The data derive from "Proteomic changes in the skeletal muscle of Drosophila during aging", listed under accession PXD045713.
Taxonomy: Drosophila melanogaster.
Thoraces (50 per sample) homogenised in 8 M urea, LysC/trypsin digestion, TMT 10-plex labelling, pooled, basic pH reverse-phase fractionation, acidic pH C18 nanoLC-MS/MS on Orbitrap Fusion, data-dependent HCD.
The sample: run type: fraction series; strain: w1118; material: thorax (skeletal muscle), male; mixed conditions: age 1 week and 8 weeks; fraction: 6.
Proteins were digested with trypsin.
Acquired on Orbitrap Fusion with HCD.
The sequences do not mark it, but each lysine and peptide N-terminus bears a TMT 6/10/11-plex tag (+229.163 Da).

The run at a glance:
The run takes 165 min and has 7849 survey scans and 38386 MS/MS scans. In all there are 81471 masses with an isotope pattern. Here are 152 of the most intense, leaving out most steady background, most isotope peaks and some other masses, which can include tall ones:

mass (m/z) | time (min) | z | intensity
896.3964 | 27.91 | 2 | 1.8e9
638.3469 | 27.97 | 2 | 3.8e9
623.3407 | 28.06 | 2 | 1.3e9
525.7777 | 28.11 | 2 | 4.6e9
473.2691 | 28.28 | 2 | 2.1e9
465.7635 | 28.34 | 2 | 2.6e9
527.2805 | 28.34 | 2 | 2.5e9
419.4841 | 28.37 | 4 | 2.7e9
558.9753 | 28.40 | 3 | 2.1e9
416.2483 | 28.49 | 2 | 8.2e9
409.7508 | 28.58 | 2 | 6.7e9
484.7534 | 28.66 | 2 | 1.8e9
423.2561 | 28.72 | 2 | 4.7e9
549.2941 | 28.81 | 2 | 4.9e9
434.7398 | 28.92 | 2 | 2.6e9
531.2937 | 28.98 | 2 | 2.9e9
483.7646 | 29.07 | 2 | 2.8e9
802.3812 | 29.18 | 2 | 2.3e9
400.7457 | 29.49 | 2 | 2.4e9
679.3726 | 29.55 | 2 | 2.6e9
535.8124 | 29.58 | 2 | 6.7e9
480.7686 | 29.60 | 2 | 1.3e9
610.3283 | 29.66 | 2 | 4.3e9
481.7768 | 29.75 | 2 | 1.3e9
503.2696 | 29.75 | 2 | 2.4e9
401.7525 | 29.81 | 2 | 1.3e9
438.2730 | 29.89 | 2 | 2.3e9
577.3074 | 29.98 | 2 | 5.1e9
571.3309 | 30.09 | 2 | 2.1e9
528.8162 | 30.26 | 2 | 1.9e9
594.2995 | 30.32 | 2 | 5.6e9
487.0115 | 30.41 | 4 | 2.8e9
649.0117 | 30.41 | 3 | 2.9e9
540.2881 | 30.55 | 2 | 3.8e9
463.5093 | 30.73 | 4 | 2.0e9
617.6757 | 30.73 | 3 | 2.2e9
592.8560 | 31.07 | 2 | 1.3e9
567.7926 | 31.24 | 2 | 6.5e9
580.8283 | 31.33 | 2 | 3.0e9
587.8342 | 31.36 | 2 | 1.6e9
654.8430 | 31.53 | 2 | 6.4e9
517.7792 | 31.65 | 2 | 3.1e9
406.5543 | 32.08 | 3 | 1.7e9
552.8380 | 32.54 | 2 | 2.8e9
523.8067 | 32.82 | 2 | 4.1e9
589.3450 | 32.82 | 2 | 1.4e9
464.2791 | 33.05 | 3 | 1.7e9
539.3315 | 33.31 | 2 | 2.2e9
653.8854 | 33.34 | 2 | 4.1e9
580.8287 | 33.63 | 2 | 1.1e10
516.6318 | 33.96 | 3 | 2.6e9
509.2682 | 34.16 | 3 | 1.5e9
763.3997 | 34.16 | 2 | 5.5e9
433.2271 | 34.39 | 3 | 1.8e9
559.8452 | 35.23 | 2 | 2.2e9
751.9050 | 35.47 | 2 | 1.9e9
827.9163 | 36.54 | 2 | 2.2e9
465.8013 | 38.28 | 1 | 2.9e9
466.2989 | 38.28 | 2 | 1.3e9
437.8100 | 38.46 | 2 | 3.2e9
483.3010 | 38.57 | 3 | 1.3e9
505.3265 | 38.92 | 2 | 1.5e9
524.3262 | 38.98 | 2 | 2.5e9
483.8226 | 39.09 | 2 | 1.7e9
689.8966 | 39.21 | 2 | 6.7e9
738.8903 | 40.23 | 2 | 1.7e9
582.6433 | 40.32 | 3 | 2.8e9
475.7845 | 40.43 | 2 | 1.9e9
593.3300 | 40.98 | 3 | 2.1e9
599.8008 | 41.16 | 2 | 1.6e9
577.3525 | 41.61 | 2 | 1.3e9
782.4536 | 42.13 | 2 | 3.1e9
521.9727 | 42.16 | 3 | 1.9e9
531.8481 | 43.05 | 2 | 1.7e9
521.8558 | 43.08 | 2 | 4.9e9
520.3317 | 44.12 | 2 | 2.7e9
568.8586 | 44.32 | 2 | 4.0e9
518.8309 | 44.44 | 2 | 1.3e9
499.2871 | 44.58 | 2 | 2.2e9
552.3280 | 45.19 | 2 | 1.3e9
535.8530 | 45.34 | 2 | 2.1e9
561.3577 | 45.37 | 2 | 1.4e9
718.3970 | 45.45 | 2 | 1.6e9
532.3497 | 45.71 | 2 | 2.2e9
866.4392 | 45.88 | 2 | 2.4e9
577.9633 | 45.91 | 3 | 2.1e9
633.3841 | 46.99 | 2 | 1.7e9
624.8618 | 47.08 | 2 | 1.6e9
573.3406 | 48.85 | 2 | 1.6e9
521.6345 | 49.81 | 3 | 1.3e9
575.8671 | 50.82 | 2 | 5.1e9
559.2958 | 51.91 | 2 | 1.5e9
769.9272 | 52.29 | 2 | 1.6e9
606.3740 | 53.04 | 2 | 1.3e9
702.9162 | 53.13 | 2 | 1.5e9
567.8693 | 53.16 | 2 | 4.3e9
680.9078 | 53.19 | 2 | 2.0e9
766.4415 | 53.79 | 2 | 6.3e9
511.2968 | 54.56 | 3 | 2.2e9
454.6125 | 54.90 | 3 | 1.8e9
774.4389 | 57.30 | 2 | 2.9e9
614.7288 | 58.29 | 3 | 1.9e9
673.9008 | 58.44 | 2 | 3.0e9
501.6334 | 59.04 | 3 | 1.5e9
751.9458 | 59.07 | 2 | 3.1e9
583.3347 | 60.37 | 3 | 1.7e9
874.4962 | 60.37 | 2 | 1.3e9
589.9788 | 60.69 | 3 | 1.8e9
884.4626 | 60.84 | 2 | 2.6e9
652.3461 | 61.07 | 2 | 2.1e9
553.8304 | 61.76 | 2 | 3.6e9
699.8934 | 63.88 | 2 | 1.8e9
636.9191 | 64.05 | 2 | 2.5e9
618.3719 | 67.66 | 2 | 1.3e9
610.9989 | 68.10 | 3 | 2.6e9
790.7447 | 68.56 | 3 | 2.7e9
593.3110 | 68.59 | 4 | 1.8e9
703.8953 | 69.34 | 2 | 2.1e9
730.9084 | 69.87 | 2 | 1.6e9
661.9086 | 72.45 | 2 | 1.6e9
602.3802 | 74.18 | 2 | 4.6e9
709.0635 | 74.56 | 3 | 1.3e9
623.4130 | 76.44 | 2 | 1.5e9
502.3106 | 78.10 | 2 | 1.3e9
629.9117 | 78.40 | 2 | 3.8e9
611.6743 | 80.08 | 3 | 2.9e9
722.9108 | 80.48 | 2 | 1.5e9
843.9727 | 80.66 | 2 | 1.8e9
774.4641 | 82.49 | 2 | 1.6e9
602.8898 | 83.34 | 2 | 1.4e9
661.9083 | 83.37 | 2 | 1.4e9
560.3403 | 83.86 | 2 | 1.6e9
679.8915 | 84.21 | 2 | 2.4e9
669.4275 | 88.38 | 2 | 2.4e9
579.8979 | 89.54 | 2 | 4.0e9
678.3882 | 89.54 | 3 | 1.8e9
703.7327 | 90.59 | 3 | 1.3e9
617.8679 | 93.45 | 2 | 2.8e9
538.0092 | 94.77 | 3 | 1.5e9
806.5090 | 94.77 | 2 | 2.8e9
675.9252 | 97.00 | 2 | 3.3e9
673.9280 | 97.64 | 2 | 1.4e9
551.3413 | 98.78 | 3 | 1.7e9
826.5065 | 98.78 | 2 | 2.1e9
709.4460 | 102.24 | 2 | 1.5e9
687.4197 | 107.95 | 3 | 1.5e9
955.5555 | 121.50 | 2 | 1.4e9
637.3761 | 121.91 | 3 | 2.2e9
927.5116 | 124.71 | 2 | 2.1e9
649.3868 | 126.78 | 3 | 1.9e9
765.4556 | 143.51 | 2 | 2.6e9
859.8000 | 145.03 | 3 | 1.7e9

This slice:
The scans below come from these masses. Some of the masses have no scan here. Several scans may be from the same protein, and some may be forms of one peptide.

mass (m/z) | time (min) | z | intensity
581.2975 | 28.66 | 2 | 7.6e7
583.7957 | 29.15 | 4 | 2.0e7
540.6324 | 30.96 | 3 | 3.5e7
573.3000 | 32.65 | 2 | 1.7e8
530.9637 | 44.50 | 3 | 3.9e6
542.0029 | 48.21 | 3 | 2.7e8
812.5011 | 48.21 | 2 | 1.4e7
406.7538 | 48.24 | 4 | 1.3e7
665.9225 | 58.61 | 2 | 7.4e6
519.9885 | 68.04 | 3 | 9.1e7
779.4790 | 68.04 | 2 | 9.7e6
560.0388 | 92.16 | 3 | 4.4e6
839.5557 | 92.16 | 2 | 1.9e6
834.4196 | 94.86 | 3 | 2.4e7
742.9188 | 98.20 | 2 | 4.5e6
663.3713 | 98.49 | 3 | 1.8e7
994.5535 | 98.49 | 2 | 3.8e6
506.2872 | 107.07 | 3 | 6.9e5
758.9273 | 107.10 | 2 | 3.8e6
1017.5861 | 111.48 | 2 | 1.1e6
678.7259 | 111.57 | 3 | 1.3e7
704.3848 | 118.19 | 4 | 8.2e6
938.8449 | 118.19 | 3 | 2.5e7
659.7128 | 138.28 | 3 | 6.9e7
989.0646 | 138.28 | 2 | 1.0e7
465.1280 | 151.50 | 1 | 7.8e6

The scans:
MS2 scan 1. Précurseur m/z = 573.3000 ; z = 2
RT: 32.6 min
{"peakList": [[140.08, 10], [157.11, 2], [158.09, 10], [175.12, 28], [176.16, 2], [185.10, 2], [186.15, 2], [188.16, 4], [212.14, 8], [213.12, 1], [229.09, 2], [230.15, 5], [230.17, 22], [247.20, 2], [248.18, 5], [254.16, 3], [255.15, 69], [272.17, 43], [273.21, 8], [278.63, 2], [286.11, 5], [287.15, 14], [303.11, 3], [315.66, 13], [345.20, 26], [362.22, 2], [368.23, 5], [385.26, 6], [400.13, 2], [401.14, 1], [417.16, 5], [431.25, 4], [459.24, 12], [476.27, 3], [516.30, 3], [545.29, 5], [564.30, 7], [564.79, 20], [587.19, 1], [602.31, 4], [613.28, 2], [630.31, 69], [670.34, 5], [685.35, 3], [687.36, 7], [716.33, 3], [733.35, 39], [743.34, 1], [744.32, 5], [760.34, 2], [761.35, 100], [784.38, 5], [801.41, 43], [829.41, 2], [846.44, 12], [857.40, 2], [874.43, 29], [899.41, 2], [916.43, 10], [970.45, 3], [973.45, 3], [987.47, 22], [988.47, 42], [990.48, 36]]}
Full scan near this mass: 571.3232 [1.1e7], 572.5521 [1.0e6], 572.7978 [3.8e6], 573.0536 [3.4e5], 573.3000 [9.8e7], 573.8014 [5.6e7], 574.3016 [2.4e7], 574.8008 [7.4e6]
Annotated peaks: 175.12: y1; 272.17: y2; 385.26: y3; 516.30: y4; 687.36: y6; 801.41: y7; 345.20: b1; 459.24: b2; 630.31: b4; 761.35: b5; 874.43: b6; 157.11: y1-H2O; 158.09: y1-NH3; 254.16: y2-H2O; 255.15: y2-NH3; 368.23: y3-NH3; 670.34: y6-NH3; 784.38: y7-NH3; 613.28: b4-NH3; 743.34: b5-H2O; 744.32: b5-NH3; 857.40: b6-NH3; 431.25: a2; 545.29: a3; 602.31: a4; 733.35: a5; 846.44: a6; 564.30: precursor-H2O++; 564.79: precursor-NH3++; 229.09: int NN; 286.11: int NNG; 303.11: int NGM; 417.16: int NNGM; 230.17: intact tag
Matches:
1. DNNGMIPR, probability 0.99
From: Short stop, isoform H (shot, A1Z9J3)

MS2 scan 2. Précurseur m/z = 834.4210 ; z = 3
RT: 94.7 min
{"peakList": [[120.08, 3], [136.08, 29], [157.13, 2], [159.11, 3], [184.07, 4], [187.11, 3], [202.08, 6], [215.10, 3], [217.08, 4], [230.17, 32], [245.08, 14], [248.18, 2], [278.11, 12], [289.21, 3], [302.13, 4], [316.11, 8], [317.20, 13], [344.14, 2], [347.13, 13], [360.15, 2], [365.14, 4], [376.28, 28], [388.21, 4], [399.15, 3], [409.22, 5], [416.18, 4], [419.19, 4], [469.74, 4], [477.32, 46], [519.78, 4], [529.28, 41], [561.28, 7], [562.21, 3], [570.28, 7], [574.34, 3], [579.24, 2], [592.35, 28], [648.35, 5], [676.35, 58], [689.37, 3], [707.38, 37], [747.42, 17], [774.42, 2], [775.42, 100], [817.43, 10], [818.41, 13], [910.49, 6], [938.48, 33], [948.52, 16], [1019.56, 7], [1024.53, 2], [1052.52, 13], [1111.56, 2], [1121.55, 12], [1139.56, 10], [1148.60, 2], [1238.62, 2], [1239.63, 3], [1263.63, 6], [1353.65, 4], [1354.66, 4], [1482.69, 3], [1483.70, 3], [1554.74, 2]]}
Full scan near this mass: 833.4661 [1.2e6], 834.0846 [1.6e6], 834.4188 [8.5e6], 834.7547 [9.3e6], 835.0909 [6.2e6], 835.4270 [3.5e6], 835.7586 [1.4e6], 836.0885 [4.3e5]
Annotated peaks: 376.28: y1; 477.32: y2; 592.35: y3; 707.38: y4; 948.52: y6; 1019.56: y7; 1148.60: y8; 1263.63: y9; 317.20: b1; 529.28: b3; 676.35: b4; 775.42: b5; 938.48: b6; 1052.52: b7; 1139.56: b8; 1238.62: b9; 1353.65: b10; 1482.69: b11; 574.34: y3-H2O; 689.37: y4-H2O; 817.43: y5-H2O; 818.41: y5-NH3; 409.22: y5-H2O++; 1121.55: b8-H2O; 289.21: a1; 648.35: a4; 747.42: a5; 910.49: a6; 1024.53: a7; 1111.56: a8; 159.11: int SV-CO; 184.07: int NS-H2O; 187.11: int SV; 202.08: int NS; 215.10: int VD; 217.08: int DT; 245.08: int DE; 278.11: int YN; 302.13: int SVD; 316.11: int DEA; 344.14: int VDE; 347.13: int YNS-H2O; 360.15: int PDF; 365.14: int YNS; 416.18: int NSVD; 120.08: imm(F); 136.08: imm(Y); 230.17: intact tag; 1239.63: b9 isotope; 1354.66: b10 isotope; 1483.70: b11 isotope
Matches:
1. SPDFVYNSVDEAIQDDTK, probability 0.99
From: Unextended protein (uex, A0A0B7P9G0)

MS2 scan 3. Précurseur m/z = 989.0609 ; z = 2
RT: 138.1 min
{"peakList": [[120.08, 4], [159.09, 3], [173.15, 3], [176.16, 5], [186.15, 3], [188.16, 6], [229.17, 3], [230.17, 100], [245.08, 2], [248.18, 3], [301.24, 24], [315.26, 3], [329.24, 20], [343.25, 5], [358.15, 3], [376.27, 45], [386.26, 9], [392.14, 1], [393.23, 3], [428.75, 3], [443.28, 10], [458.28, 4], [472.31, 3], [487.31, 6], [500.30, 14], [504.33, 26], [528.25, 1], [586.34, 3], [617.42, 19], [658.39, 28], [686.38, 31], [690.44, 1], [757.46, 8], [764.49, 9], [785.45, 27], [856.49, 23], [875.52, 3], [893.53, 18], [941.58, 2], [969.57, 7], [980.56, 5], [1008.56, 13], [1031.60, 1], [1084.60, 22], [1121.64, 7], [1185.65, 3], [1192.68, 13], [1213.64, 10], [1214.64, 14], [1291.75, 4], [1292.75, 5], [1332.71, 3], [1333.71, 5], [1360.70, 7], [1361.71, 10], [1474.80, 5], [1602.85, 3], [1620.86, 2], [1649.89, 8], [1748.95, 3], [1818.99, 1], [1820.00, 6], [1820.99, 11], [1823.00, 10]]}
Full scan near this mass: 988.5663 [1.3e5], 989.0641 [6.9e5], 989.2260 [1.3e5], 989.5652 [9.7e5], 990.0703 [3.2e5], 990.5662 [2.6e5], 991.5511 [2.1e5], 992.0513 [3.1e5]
Annotated peaks: 376.27: y1; 504.33: y2; 617.42: y3; 764.49: y4; 893.53: y5; 1008.56: y6; 1121.64: y7; 1192.68: y8; 1291.75: y9; 329.24: b1; 386.26: b2; 443.28: b3; 500.30: b4; 686.38: b5; 785.45: b6; 856.49: b7; 969.57: b8; 1084.60: b9; 1213.64: b10; 1360.70: b11; 487.31: y2-NH3; 875.52: y5-H2O; 301.24: a1; 472.31: a4; 658.39: a5; 757.46: a6; 941.58: a8; 1185.65: a10; 1332.71: a11; 980.56: precursor-NH3++; 245.08: int DE; 358.15: int GGGW; 392.14: int DEF; 120.08: imm(F); 159.09: imm(W); 230.17: intact tag; 1214.64: b10 isotope; 1292.75: y9 isotope; 1361.71: b11 isotope
Matches:
1. VGGGWVALDEFLQK, probability 0.99
From: Short stop, isoform H (shot, A1Z9J3)

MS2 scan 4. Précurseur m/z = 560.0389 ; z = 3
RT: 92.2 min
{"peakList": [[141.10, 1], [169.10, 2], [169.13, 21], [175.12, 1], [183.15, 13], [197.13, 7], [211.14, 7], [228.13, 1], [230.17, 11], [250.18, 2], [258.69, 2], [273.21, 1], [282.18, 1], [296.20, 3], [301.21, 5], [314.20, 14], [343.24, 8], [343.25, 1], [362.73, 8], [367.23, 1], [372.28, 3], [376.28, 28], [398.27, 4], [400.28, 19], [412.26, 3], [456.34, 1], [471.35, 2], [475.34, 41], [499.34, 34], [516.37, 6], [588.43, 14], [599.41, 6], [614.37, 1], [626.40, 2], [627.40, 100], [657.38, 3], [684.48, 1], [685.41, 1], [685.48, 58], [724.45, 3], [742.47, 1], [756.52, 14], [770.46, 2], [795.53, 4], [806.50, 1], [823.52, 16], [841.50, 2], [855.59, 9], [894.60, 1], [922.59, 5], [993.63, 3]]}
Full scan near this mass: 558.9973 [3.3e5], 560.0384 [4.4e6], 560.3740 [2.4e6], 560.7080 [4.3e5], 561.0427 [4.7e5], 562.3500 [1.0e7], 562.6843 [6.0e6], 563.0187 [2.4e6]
Annotated peaks: 376.28: y1; 475.34: y2; 588.43: y3; 685.48: y4; 343.24: y4++; 756.52: y5; 855.59: y6; 301.21: b1; 400.28: b2; 499.34: b3; 627.40: b4; 724.45: b5; 823.52: b6; 922.59: b7; 993.63: b8; 806.50: b6-NH3; 273.21: a1; 372.28: a2; 471.35: a3; 599.41: a4; 795.53: a6; 894.60: a7; 141.10: int AP-CO; 169.10: int AP; 169.13: int PV-CO; 183.15: int PI-CO; 197.13: int PV; 211.14: int PI; 228.13: int VQ; 282.18: int API; 296.20: int PVV; 367.23: int PVVA; 230.17: intact tag
Matches:
1. AVVQPVVAPIVK, probability 0.99
From: GEO07733p1 (BcDNA:RE40431, Q9VV30)

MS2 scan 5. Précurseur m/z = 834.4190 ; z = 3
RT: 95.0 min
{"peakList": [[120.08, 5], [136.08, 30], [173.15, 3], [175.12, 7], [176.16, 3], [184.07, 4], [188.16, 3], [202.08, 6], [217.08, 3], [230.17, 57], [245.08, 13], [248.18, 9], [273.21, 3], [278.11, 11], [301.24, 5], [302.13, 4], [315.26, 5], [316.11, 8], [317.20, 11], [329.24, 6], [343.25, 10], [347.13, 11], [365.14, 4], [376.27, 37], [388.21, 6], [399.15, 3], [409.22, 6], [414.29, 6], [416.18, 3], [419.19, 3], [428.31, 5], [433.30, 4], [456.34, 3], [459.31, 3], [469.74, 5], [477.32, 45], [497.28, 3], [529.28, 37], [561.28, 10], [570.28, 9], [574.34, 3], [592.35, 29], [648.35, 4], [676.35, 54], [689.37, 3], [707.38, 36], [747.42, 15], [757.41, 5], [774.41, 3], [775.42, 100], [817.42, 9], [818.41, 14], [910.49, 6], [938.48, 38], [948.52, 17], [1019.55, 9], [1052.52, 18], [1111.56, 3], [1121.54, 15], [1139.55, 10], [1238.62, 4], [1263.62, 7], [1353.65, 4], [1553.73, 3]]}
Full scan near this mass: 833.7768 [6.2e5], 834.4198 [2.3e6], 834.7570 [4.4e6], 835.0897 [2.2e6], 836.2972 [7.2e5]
Same precursor as scan 2 and at about the same time. The peaks in common include scan 2's b10, y1, y2, y3, y4, y6, y7 and y9.
Annotated peaks: 376.27: y1; 477.32: y2; 592.35: y3; 707.38: y4; 948.52: y6; 1019.55: y7; 1263.62: y9; 317.20: b1; 529.28: b3; 676.35: b4; 775.42: b5; 938.48: b6; 1052.52: b7; 1139.55: b8; 1238.62: b9; 1353.65: b10; 1553.73: b12; 459.31: y2-H2O; 574.34: y3-H2O; 689.37: y4-H2O; 817.42: y5-H2O; 818.41: y5-NH3; 409.22: y5-H2O++; 757.41: b5-H2O; 1121.54: b8-H2O; 648.35: a4; 747.42: a5; 910.49: a6; 1111.56: a8; 184.07: int NS-H2O; 202.08: int NS; 217.08: int DT; 245.08: int DE; 278.11: int YN; 302.13: int SVD; 316.11: int DEA; 347.13: int YNS-H2O; 365.14: int YNS; 416.18: int NSVD; 120.08: imm(F); 136.08: imm(Y); 230.17: intact tag
Matches:
1. SPDFVYNSVDEAIQDDTK, probability 0.99
From: Unextended protein (uex, A0A0B7P9G0)

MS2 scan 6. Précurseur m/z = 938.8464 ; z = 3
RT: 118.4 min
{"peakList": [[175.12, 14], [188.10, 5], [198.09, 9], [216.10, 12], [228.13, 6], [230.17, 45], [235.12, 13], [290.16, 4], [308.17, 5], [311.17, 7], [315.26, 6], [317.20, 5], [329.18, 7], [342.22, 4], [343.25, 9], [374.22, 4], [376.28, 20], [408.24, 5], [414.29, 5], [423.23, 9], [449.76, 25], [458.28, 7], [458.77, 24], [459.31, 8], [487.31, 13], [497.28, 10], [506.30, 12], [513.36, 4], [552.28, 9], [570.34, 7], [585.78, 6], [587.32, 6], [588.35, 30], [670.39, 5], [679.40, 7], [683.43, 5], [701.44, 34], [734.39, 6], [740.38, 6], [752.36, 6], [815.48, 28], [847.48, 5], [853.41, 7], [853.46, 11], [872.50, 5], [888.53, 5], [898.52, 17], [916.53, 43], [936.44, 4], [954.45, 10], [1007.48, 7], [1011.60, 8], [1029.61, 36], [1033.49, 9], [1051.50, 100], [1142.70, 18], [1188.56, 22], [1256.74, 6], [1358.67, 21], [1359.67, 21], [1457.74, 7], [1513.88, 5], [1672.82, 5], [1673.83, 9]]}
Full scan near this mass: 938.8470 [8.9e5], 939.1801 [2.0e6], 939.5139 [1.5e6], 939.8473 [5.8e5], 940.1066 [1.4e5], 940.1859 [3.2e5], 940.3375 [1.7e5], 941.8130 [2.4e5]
Annotated peaks: 175.12: y1; 423.23: y3; 552.28: y4; 752.36: y6; 853.41: y7; 954.45: y8; 1051.50: y9; 1188.56: y10; 1358.67: y12; 1457.74: y13; 1672.82: y15; 317.20: b1; 374.22: b2; 487.31: b3; 588.35: b4; 701.44: b5; 815.48: b6; 916.53: b7; 1029.61: b8; 1142.70: b9; 1256.74: b10; 1513.88: b13; 936.44: y8-H2O; 1033.49: y9-H2O; 585.78: y10-H2O++; 570.34: b4-H2O; 683.43: b5-H2O; 898.52: b7-H2O; 1011.60: b8-H2O; 459.31: a3; 888.53: a7; 188.10: int NT-CO; 198.09: int NT-H2O; 216.10: int NT; 228.13: int IN; 235.12: int HP; 308.17: int GIH; 311.17: int TIN-H2O; 329.18: int TIN; 230.17: intact tag; 1359.67: y12 isotope; 1673.83: y15 isotope
Matches:
1. SGLTINTLINTVGIHPTTAEEFTR, probability 0.99
From: Thioredoxin reductase 1, mitochondrial (Trxr1, P91938)

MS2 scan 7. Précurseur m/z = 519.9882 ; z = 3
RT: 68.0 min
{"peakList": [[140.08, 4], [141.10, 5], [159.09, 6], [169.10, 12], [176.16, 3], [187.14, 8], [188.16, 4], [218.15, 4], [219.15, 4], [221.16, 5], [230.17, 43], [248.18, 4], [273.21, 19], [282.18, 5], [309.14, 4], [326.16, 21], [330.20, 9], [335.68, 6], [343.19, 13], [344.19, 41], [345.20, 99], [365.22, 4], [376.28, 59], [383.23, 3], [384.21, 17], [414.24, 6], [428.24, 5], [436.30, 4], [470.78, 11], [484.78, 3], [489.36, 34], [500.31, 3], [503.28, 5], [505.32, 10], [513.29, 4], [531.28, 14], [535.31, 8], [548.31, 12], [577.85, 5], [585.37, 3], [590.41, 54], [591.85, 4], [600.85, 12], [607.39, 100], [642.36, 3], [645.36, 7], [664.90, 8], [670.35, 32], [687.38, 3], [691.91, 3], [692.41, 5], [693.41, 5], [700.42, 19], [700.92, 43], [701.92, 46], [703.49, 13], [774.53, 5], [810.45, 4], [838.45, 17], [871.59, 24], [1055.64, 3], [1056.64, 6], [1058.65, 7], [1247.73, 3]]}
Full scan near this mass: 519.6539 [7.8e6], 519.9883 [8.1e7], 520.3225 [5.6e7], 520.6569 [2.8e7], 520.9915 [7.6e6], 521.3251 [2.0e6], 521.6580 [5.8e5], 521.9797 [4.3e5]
Annotated peaks: 376.28: y1; 489.36: y2; 590.41: y3; 703.49: y4; 774.53: y5; 871.59: y6; 436.30: y6++; 607.39: y8++; 345.20: b1; 531.28: b2; 687.38: b3; 344.19: b3++; 428.24: b5++; 484.78: b6++; 535.31: b7++; 591.85: b8++; 670.35: b3-NH3; 335.68: b3-NH3++; 384.21: b4-NH3++; 838.45: b5-NH3; 503.28: a2; 141.10: int PA-CO; 169.10: int PA; 282.18: int PAI; 343.19: int WR; 383.23: int PAIT; 159.09: imm(W); 230.17: intact tag
Matches:
1. DWRPAITIK, probability 0.99
From: Dorsal interacting protein 4 (lwr, Q7KNM2)

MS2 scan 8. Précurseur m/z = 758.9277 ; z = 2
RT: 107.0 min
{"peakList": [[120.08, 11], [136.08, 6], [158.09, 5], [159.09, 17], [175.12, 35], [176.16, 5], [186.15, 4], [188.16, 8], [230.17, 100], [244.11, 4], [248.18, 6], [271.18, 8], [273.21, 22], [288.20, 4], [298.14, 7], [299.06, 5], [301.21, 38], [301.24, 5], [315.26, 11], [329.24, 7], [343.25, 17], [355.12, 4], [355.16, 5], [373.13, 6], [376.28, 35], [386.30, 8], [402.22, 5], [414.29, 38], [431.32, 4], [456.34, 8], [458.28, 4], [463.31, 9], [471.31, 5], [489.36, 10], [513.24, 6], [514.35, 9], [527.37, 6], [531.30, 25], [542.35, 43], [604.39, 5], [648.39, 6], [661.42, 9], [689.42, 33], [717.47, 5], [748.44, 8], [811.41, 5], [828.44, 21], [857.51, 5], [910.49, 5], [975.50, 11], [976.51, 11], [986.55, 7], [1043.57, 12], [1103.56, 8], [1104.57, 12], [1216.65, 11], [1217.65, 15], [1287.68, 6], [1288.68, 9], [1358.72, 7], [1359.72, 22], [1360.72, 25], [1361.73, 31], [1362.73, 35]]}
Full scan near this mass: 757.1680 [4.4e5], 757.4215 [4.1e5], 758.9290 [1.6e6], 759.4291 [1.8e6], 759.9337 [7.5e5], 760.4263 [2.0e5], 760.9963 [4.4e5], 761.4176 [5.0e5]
Annotated peaks: 175.12: y1; 288.20: y2; 531.30: y4; 828.44: y7; 975.50: y8; 1103.56: y9; 1216.65: y10; 301.21: b1; 414.29: b2; 542.35: b3; 689.42: b4; 857.51: b6; 986.55: b7; 1043.57: b8; 158.09: y1-NH3; 271.18: y2-NH3; 811.41: y7-NH3; 273.21: a1; 386.30: a2; 514.35: a3; 661.42: a4; 244.11: int GW; 298.14: int PAE; 355.16: int PAEG; 120.08: imm(F); 159.09: imm(W); 230.17: intact tag; 976.51: y8 isotope; 1217.65: y10 isotope
Matches:
1. ALQFPAEGWLR, probability 0.99
From: Serine/threonine-protein phosphatase Pgam5, mitochondrial (Pgam5, O46084)

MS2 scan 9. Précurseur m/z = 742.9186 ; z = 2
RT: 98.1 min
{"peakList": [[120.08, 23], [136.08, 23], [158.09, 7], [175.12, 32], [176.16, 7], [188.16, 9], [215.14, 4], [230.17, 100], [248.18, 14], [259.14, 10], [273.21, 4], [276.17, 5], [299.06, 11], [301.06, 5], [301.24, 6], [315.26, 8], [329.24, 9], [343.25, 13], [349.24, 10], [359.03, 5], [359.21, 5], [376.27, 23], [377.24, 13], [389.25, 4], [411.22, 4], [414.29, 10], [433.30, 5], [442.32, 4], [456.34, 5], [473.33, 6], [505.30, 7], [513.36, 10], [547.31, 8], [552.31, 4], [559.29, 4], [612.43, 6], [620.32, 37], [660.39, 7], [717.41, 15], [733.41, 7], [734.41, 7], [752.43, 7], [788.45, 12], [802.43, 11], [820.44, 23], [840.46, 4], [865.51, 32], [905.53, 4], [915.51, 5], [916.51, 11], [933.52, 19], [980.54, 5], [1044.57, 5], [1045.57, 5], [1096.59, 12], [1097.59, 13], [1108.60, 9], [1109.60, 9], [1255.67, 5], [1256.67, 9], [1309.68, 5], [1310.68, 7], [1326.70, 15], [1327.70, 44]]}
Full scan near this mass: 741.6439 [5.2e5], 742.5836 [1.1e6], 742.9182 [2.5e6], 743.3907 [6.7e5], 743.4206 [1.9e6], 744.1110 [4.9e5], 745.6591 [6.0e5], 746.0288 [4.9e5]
Annotated peaks: 175.12: y1; 276.17: y2; 389.25: y3; 552.31: y4; 752.43: y6; 865.51: y7; 980.54: y8; 1108.60: y9; 377.24: b1; 505.30: b2; 620.32: b3; 733.41: b4; 820.44: b5; 933.52: b6; 1096.59: b7; 158.09: y1-NH3; 259.14: y2-NH3; 802.43: b5-H2O; 915.51: b6-H2O; 349.24: a1; 905.53: a6; 215.14: int IT; 120.08: imm(F); 136.08: imm(Y); 230.17: intact tag; 1097.59: b7 isotope; 1109.60: y9 isotope
Matches:
1. FQDISLYITR, probability 0.99
From: GH07914p (BG:DS00941.11, Q961T9)

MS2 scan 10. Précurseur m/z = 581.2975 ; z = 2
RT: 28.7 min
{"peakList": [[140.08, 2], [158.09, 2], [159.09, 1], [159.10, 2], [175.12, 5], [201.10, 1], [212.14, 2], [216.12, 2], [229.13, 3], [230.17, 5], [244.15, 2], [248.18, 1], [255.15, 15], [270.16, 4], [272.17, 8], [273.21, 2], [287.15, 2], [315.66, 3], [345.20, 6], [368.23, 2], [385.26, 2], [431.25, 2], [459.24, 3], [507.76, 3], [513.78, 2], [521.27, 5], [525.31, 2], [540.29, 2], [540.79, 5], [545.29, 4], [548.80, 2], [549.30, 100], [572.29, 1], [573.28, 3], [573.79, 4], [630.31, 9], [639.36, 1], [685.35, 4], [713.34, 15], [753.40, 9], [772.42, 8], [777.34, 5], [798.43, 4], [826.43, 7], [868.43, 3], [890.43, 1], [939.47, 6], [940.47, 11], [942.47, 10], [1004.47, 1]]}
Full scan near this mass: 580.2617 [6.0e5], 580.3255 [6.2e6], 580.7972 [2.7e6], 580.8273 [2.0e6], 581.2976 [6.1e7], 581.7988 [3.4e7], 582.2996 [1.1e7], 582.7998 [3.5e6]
Against scan 1, this peptide measures about 16.00 Da heavier. Recurring here: scan 1's b1, b2, b4, y1, y2 and y3. Shifted by that mass: scan 1's b5 to 777.34, b6 to 890.43.
Annotated peaks: 175.12: y1; 272.17: y2; 385.26: y3; 345.20: b1; 459.24: b2; 573.28: b3; 630.31: b4; 777.34: b5; 890.43: b6; 158.09: y1-NH3; 255.15: y2-NH3; 368.23: y3-NH3; 525.31: y5-CH4SO; 639.36: y6-CH4SO; 753.40: y7-CH4SO; 713.34: b5-CH4SO; 826.43: b6-CH4SO; 431.25: a2; 545.29: a3; 549.30: precursor-CH4SO++; 572.29: precursor-H2O++; 230.17: intact tag
Matches:
1. DNNGM[+15.9949]IPR, probability 0.99
From: Short stop, isoform H (shot, A1Z9J3)

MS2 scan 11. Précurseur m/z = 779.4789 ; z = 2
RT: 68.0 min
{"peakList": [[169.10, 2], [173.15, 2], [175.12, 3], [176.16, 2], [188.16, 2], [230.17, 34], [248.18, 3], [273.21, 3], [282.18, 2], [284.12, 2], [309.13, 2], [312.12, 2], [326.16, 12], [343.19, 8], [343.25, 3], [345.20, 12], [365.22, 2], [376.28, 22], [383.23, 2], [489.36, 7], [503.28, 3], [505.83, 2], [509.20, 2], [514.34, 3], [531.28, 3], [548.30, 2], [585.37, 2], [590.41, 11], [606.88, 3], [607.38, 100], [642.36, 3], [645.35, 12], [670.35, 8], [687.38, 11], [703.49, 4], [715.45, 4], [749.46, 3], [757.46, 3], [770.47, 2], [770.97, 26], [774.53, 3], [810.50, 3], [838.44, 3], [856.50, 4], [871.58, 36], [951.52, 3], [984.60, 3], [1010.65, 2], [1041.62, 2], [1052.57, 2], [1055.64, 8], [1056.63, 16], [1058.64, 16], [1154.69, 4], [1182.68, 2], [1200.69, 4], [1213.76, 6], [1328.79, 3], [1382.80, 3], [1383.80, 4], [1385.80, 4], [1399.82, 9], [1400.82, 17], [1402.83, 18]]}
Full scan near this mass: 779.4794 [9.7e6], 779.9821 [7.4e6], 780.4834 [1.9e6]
Same neutral mass as scan 7, at another charge and at about the same time. The peaks in common include scan 7's b3, y1, y2, y3, y4, y5, y6 and y8++.
Annotated peaks: 376.28: y1; 489.36: y2; 590.41: y3; 703.49: y4; 774.53: y5; 871.58: y6; 514.34: y7++; 1213.76: y8; 607.38: y8++; 345.20: b1; 531.28: b2; 687.38: b3; 1182.68: b8; 1010.65: y7-NH3; 505.83: y7-NH3++; 670.35: b3-NH3; 838.44: b5-NH3; 951.52: b6-NH3; 1052.57: b7-NH3; 503.28: a2; 1154.69: a8; 770.47: precursor-H2O++; 770.97: precursor-NH3++; 169.10: int PA; 282.18: int PAI; 343.19: int WR; 383.23: int PAIT; 230.17: intact tag
Matches:
1. DWRPAITIK, probability 0.99
From: Dorsal interacting protein 4 (lwr, Q7KNM2)

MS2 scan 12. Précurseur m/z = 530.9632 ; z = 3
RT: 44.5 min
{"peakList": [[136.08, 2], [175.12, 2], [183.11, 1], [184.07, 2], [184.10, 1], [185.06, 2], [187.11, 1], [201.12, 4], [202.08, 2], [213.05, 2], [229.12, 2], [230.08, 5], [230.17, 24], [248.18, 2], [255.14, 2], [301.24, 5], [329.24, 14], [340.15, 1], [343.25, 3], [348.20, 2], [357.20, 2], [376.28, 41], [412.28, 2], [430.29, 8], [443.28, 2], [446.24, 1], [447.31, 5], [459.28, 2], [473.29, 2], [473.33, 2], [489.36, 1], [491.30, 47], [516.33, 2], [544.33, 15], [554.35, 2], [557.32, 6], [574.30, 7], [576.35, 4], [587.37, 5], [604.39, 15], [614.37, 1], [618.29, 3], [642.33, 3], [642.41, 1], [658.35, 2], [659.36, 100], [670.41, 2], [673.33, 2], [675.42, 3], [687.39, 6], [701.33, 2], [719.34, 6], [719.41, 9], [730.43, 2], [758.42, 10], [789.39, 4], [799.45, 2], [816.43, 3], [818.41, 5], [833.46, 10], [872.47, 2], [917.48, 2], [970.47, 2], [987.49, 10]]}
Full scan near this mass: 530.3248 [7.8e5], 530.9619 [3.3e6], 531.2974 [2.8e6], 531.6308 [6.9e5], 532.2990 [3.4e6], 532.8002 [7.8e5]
Annotated peaks: 376.28: y1; 491.30: y2; 604.39: y3; 719.41: y4; 833.46: y5; 329.24: b1; 430.29: b2; 544.33: b3; 659.36: b4; 758.42: b5; 872.47: b6; 987.49: b7; 473.29: y2-H2O; 816.43: y5-NH3; 412.28: b2-H2O; 642.33: b4-NH3; 970.47: b7-NH3; 301.24: a1; 516.33: a3; 730.43: a5; 201.12: int DL-CO; 202.08: int ND-CO; 229.12: int DL; 230.08: int ND; 230.17: intact tag
Matches:
1. VTNDVNDLDK, probability 0.99
From: Unextended protein (uex, A0A0B7P9G0)

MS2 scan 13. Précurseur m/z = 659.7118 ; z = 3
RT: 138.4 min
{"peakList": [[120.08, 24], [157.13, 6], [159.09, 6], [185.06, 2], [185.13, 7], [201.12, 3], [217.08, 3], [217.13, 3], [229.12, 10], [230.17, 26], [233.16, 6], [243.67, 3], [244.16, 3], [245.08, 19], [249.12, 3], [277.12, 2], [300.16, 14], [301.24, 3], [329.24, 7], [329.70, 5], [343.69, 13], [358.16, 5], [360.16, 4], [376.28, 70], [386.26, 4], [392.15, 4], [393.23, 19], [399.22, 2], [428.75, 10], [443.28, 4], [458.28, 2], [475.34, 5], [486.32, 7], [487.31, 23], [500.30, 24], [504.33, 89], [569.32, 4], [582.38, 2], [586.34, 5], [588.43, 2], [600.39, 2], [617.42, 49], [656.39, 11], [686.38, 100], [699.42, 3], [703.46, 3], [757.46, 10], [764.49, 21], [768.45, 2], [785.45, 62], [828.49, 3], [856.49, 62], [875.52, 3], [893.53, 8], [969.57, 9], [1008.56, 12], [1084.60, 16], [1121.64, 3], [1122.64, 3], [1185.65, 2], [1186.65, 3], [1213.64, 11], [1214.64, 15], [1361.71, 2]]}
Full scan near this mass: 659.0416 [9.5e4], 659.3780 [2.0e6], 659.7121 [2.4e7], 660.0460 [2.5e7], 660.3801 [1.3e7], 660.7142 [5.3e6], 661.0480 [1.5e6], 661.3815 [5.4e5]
The same neutral mass as scan 3, in a different charge state and at about the same time. Recurring here: that scan's b10, y1, y2, y3, y4, y5, y6 and y7.
Annotated peaks: 376.28: y1; 504.33: y2; 617.42: y3; 764.49: y4; 893.53: y5; 1008.56: y6; 1121.64: y7; 329.24: b1; 386.26: b2; 443.28: b3; 500.30: b4; 686.38: b5; 785.45: b6; 856.49: b7; 969.57: b8; 1084.60: b9; 1213.64: b10; 486.32: y2-H2O; 487.31: y2-NH3; 244.16: y2-NH3++; 600.39: y3-NH3; 875.52: y5-H2O; 301.24: a1; 757.46: a6; 828.49: a7; 1185.65: a10; 157.13: int AL-CO; 185.13: int AL; 201.12: int LD-CO; 217.08: int DE-CO; 229.12: int LD; 245.08: int DE; 249.12: int EF-CO; 277.12: int EF; 300.16: int ALD; 358.16: int LDE; 392.15: int DEF; 399.22: int VALD; 120.08: imm(F); 159.09: imm(W); 230.17: intact tag; 1122.64: y7 isotope; 1186.65: a10 isotope; 1214.64: b10 isotope
Matches:
1. VGGGWVALDEFLQK, probability 0.99
From: Short stop, isoform H (shot, A1Z9J3)
Probably mixed in: VEQISPFPFDLVK/3 at m/z 659.72, with 458.28: b2; 475.34: y2; 586.34: b3; 588.43: y3; 699.42: b4; 703.46: y4

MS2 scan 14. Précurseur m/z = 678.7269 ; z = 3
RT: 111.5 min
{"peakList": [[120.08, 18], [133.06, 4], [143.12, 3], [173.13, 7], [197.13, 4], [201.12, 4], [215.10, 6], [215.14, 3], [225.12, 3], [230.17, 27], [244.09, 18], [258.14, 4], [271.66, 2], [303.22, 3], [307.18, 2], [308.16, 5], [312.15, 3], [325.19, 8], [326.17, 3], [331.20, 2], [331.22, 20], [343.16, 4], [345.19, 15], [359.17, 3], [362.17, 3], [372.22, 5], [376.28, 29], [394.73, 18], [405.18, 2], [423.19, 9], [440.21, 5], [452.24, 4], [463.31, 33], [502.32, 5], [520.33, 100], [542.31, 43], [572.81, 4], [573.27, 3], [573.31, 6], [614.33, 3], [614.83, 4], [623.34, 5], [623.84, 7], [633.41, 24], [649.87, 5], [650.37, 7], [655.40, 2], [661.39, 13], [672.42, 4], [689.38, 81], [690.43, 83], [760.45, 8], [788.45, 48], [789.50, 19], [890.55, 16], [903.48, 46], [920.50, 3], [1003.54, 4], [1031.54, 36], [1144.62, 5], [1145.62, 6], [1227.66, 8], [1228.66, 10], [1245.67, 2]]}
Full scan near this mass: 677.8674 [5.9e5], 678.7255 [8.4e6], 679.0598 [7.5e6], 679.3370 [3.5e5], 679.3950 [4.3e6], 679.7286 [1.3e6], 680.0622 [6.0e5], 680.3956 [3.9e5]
Annotated peaks: 376.28: y1; 463.31: y2; 520.33: y3; 633.41: y4; 690.43: y5; 789.50: y6; 890.55: y7; 502.32: y8++; 331.22: b1; 542.31: b3; 689.38: b4; 788.45: b5; 903.48: b6; 1031.54: b7; 1144.62: b8; 1245.67: b9; 672.42: y5-H2O; 1227.66: b9-H2O; 303.22: a1; 661.39: a4; 760.45: a5; 1003.54: a7; 173.13: int TV-CO; 197.13: int LT-H2O; 201.12: int TV; 215.10: int VD; 215.14: int LT; 244.09: int DQ; 258.14: int TVG; 343.16: int VDQ; 359.17: int PNF; 362.17: int FVD; 573.27: int PNFVD; 120.08: imm(F); 230.17: intact tag; 1145.62: b8 isotope; 1228.66: b9-H2O isotope
Matches:
1. TPNFVDQLTVGLGSK, probability 0.99
From: RE36966p (Dmel\CG7739, Q9VUQ7)

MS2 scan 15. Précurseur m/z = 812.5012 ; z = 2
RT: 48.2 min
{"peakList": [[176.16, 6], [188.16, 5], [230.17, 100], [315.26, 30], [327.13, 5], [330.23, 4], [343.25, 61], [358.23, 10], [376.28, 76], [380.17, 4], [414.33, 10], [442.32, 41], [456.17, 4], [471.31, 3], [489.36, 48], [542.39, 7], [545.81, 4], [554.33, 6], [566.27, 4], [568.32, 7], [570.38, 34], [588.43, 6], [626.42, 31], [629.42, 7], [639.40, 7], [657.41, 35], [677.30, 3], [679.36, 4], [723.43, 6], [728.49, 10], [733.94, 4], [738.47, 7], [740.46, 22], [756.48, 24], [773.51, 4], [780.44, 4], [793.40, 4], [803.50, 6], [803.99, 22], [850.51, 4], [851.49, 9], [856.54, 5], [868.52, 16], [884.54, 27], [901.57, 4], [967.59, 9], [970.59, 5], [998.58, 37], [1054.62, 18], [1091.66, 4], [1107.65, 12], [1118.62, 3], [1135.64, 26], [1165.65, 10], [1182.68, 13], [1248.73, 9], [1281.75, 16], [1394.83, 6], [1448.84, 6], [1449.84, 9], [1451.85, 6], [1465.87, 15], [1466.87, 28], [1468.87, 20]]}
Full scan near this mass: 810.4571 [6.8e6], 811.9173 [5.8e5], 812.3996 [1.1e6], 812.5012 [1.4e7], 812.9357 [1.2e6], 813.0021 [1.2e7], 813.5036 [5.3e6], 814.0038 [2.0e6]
Annotated peaks: 376.28: y1; 489.36: y2; 626.42: y3; 740.46: y4; 868.52: y5; 967.59: y6; 1054.62: y7; 1182.68: y8; 1281.75: y9; 343.25: b1; 442.32: b2; 570.38: b3; 657.41: b4; 756.48: b5; 884.54: b6; 998.58: b7; 1135.64: b8; 568.32: b8++; 1248.73: b9; 723.43: y4-NH3; 851.49: y5-NH3; 1165.65: y8-NH3; 639.40: b4-H2O; 738.47: b5-H2O; 1118.62: b8-NH3; 315.26: a1; 414.33: a2; 542.39: a3; 629.42: a4; 728.49: a5; 856.54: a6; 970.59: a7; 1107.65: a8; 803.50: precursor-H2O++; 803.99: precursor-NH3++; 380.17: int QNH; 230.17: intact tag
Matches:
1. LVQSVQNHIK, probability 0.99
From: Thioredoxin reductase 1, mitochondrial (Trxr1, P91938)

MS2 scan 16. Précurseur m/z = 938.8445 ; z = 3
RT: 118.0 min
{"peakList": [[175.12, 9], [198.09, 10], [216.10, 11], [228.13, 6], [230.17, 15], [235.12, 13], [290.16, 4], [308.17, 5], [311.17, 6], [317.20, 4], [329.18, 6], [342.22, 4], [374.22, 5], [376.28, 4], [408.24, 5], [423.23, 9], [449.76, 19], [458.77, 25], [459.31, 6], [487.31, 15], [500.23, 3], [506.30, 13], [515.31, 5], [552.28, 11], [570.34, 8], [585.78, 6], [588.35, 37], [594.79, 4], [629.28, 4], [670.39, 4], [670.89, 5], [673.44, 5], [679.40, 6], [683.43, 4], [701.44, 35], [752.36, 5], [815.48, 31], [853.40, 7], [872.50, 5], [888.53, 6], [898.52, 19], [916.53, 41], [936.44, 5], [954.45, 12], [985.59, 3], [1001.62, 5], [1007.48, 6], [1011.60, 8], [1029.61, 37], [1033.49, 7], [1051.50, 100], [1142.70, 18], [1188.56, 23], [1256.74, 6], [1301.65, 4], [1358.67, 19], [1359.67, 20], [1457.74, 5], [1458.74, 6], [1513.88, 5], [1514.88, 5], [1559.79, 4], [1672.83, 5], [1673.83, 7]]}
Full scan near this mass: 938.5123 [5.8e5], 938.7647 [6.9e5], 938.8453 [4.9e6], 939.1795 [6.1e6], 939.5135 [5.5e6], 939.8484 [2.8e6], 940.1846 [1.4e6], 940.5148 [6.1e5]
Same precursor as scan 6 and at about the same time. Recurring here: scan 6's y6, y7, y8, y9, y10, y12, y13 and y15.
Annotated peaks: 175.12: y1; 423.23: y3; 552.28: y4; 752.36: y6; 853.40: y7; 954.45: y8; 1051.50: y9; 1188.56: y10; 594.79: y10++; 1301.65: y11; 1358.67: y12; 1457.74: y13; 1672.83: y15; 317.20: b1; 374.22: b2; 487.31: b3; 588.35: b4; 701.44: b5; 815.48: b6; 916.53: b7; 1029.61: b8; 1142.70: b9; 1256.74: b10; 1513.88: b13; 936.44: y8-H2O; 1033.49: y9-H2O; 585.78: y10-H2O++; 570.34: b4-H2O; 683.43: b5-H2O; 898.52: b7-H2O; 1011.60: b8-H2O; 459.31: a3; 673.44: a5; 888.53: a7; 1001.62: a8; 198.09: int NT-H2O; 216.10: int NT; 228.13: int IN; 235.12: int HP; 308.17: int GIH; 311.17: int TIN-H2O; 329.18: int TIN; 500.23: int PTTAE; 629.28: int PTTAEE; 230.17: intact tag; 1359.67: y12 isotope; 1458.74: y13 isotope; 1514.88: b13 isotope; 1673.83: y15 isotope
Matches:
1. SGLTINTLINTVGIHPTTAEEFTR, probability 0.99
From: Thioredoxin reductase 1, mitochondrial (Trxr1, P91938)

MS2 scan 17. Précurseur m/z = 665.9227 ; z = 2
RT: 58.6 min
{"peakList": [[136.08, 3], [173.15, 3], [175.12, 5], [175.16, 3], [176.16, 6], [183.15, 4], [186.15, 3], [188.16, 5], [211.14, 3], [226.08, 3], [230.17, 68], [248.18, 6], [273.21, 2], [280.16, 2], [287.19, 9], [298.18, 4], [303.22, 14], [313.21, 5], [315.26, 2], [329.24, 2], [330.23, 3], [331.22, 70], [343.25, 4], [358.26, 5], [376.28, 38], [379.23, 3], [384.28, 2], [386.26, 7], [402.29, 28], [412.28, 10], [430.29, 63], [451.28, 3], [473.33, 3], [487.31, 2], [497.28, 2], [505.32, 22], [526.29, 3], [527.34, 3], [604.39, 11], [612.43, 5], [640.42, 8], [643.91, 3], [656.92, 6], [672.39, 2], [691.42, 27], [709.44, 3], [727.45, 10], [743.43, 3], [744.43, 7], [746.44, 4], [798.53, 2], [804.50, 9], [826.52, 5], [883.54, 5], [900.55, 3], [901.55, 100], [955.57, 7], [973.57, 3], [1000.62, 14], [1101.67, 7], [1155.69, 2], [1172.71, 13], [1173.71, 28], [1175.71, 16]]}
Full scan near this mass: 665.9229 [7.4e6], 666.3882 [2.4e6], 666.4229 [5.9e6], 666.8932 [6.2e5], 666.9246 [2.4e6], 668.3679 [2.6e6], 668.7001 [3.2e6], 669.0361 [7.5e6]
Annotated peaks: 376.28: y1; 505.32: y2; 604.39: y3; 691.42: y4; 804.50: y5; 901.55: y6; 451.28: y6++; 1000.62: y7; 331.22: b1; 430.29: b2; 527.34: b3; 640.42: b4; 727.45: b5; 826.52: b6; 955.57: b7; 358.26: y1-H2O; 487.31: y2-H2O; 883.54: y6-H2O; 412.28: b2-H2O; 709.44: b5-H2O; 303.22: a1; 402.29: a2; 612.43: a4; 798.53: a6; 656.92: precursor-H2O++; 183.15: int PL-CO; 211.14: int PL; 280.16: int PLS-H2O; 298.18: int PLS; 526.29: int PLSVE; 230.17: intact tag
Matches:
1. TVPLSVEK, probability 0.99
From: Thioredoxin reductase 1, mitochondrial (Trxr1, P91938)

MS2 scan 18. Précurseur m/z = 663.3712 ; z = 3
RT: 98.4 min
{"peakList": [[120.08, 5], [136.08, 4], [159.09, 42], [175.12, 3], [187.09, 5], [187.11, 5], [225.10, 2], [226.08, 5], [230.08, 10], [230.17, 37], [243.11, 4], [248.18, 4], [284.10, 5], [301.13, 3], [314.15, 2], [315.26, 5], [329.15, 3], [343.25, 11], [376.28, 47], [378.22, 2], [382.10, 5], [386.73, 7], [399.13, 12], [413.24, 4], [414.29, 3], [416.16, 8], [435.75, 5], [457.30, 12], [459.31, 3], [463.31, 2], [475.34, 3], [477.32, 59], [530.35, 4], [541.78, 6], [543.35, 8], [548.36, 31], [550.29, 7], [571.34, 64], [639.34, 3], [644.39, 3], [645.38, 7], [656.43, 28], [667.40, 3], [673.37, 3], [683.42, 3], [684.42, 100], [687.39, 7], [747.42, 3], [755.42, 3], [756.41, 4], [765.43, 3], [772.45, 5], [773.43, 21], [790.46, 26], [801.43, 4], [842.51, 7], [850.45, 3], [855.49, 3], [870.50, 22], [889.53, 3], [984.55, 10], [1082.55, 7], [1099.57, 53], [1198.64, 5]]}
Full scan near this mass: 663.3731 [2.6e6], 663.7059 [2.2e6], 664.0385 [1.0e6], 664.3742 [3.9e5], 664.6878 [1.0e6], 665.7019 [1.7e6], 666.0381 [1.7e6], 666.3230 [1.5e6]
Annotated peaks: 376.28: y1; 477.32: y2; 548.36: y3; 790.46: y5; 889.53: y6; 343.25: b1; 457.30: b2; 571.34: b3; 684.42: b4; 870.50: b5; 984.55: b6; 1099.57: b7; 1198.64: b8; 459.31: y2-H2O; 530.35: y3-H2O; 644.39: y4-H2O; 645.38: y4-NH3; 772.45: y5-H2O; 773.43: y5-NH3; 386.73: y5-H2O++; 667.40: b4-NH3; 1082.55: b7-NH3; 315.26: a1; 543.35: a3; 656.43: a4; 842.51: a5; 230.08: int ND; 243.11: int QN; 301.13: int WN; 314.15: int QNA; 329.15: int NDV; 416.16: int WND; 159.09: imm(W); 230.17: intact tag
Matches:
1. LNNLWNDVQNATK, probability 0.99
From: Short stop, isoform H (shot, A1Z9J3)

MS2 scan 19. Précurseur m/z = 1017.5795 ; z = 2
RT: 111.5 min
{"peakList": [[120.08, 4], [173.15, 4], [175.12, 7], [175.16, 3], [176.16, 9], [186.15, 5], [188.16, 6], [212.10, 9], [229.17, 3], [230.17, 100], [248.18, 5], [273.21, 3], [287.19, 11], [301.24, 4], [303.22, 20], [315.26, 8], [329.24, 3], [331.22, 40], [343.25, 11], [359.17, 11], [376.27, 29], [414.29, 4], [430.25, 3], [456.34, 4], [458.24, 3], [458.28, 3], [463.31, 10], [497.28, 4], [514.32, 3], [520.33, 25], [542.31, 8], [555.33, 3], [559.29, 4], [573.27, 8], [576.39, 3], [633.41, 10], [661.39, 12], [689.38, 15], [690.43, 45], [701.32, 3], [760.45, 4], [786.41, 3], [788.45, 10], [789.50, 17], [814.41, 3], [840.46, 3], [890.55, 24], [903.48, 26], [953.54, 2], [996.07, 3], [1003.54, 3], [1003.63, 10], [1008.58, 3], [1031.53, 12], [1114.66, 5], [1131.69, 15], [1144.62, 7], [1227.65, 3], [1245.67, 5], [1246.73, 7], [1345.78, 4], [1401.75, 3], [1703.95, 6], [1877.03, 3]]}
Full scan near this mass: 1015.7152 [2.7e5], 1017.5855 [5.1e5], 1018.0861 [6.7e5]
Same neutral mass as scan 14, at another charge and at about the same time. The peaks in common include scan 14's b9, y1, y2, y3, y4, y5, y6 and y7.
Annotated peaks: 376.27: y1; 463.31: y2; 520.33: y3; 633.41: y4; 690.43: y5; 789.50: y6; 890.55: y7; 1003.63: y8; 1131.69: y9; 1246.73: y10; 1345.78: y11; 1703.95: y14; 331.22: b1; 542.31: b3; 689.38: b4; 788.45: b5; 903.48: b6; 1031.53: b7; 1144.62: b8; 1245.67: b9; 1401.75: b11; 1114.66: y9-NH3; 1227.65: b9-H2O; 303.22: a1; 514.32: a3; 661.39: a4; 760.45: a5; 1003.54: a7; 1008.58: precursor-H2O++; 212.10: int PN; 359.17: int PNF; 458.24: int PNFV; 573.27: int PNFVD; 701.32: int PNFVDQ; 120.08: imm(F); 230.17: intact tag
Matches:
1. TPNFVDQLTVGLGSK, probability 0.90
From: RE36966p (Dmel\CG7739, Q9VUQ7)

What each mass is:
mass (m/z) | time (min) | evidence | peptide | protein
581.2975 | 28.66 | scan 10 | DNNGM[+15.9949]IPR | shot
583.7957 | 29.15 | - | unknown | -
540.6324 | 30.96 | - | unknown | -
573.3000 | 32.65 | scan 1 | DNNGMIPR | shot
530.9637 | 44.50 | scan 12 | VTNDVNDLDK | uex
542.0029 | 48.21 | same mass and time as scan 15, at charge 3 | LVQSVQNHIK | Trxr1
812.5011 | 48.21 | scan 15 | LVQSVQNHIK | Trxr1
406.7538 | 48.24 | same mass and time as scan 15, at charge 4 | LVQSVQNHIK | Trxr1
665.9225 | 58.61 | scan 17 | TVPLSVEK | Trxr1
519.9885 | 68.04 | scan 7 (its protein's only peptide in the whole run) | DWRPAITIK | lwr (rests on one peptide)
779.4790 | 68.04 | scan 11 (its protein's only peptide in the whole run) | DWRPAITIK | lwr (rests on one peptide)
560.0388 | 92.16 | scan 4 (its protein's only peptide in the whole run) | AVVQPVVAPIVK | GEO07733p1 (Q9VV30) (rests on one peptide)
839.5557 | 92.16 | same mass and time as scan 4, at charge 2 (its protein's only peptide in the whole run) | AVVQPVVAPIVK | GEO07733p1 (Q9VV30) (rests on one peptide)
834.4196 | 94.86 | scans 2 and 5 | SPDFVYNSVDEAIQDDTK | uex
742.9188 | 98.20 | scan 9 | FQDISLYITR | GH07914p (Q961T9)
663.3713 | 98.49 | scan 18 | LNNLWNDVQNATK | shot
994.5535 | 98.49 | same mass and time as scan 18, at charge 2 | LNNLWNDVQNATK | shot
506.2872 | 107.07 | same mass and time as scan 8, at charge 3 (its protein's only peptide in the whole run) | ALQFPAEGWLR | Pgam5 (rests on one peptide)
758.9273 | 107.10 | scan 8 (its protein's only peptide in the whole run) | ALQFPAEGWLR | Pgam5 (rests on one peptide)
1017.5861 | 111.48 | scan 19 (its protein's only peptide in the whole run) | TPNFVDQLTVGLGSK | RE36966p (Q9VUQ7) (rests on one peptide)
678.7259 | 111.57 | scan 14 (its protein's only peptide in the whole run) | TPNFVDQLTVGLGSK | RE36966p (Q9VUQ7) (rests on one peptide)
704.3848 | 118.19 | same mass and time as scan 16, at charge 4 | SGLTINTLINTVGIHPTTAEEFTR | Trxr1
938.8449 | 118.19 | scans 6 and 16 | SGLTINTLINTVGIHPTTAEEFTR | Trxr1
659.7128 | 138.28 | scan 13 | VGGGWVALDEFLQK | shot
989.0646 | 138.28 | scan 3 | VGGGWVALDEFLQK | shot
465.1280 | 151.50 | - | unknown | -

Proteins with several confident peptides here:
- Scans 1, 3, 10, 13 and 18: 3 peptides of Short stop, isoform H (shot, A1Z9J3). These scans cover residues 7286-7298, 8386-8393 and 8501-8514 of its 8805 residues.
- Scans 2, 5 and 12: 2 peptides of Unextended protein (uex, A0A0B7P9G0). These scans cover residues 350-359 and 764-781 of its 834 residues.
- Scans 6, 15, 16 and 17: 3 peptides of Thioredoxin reductase 1, mitochondrial (Trxr1, P91938). These scans cover residues 204-213, 353-360 and 555-578 of its 596 residues.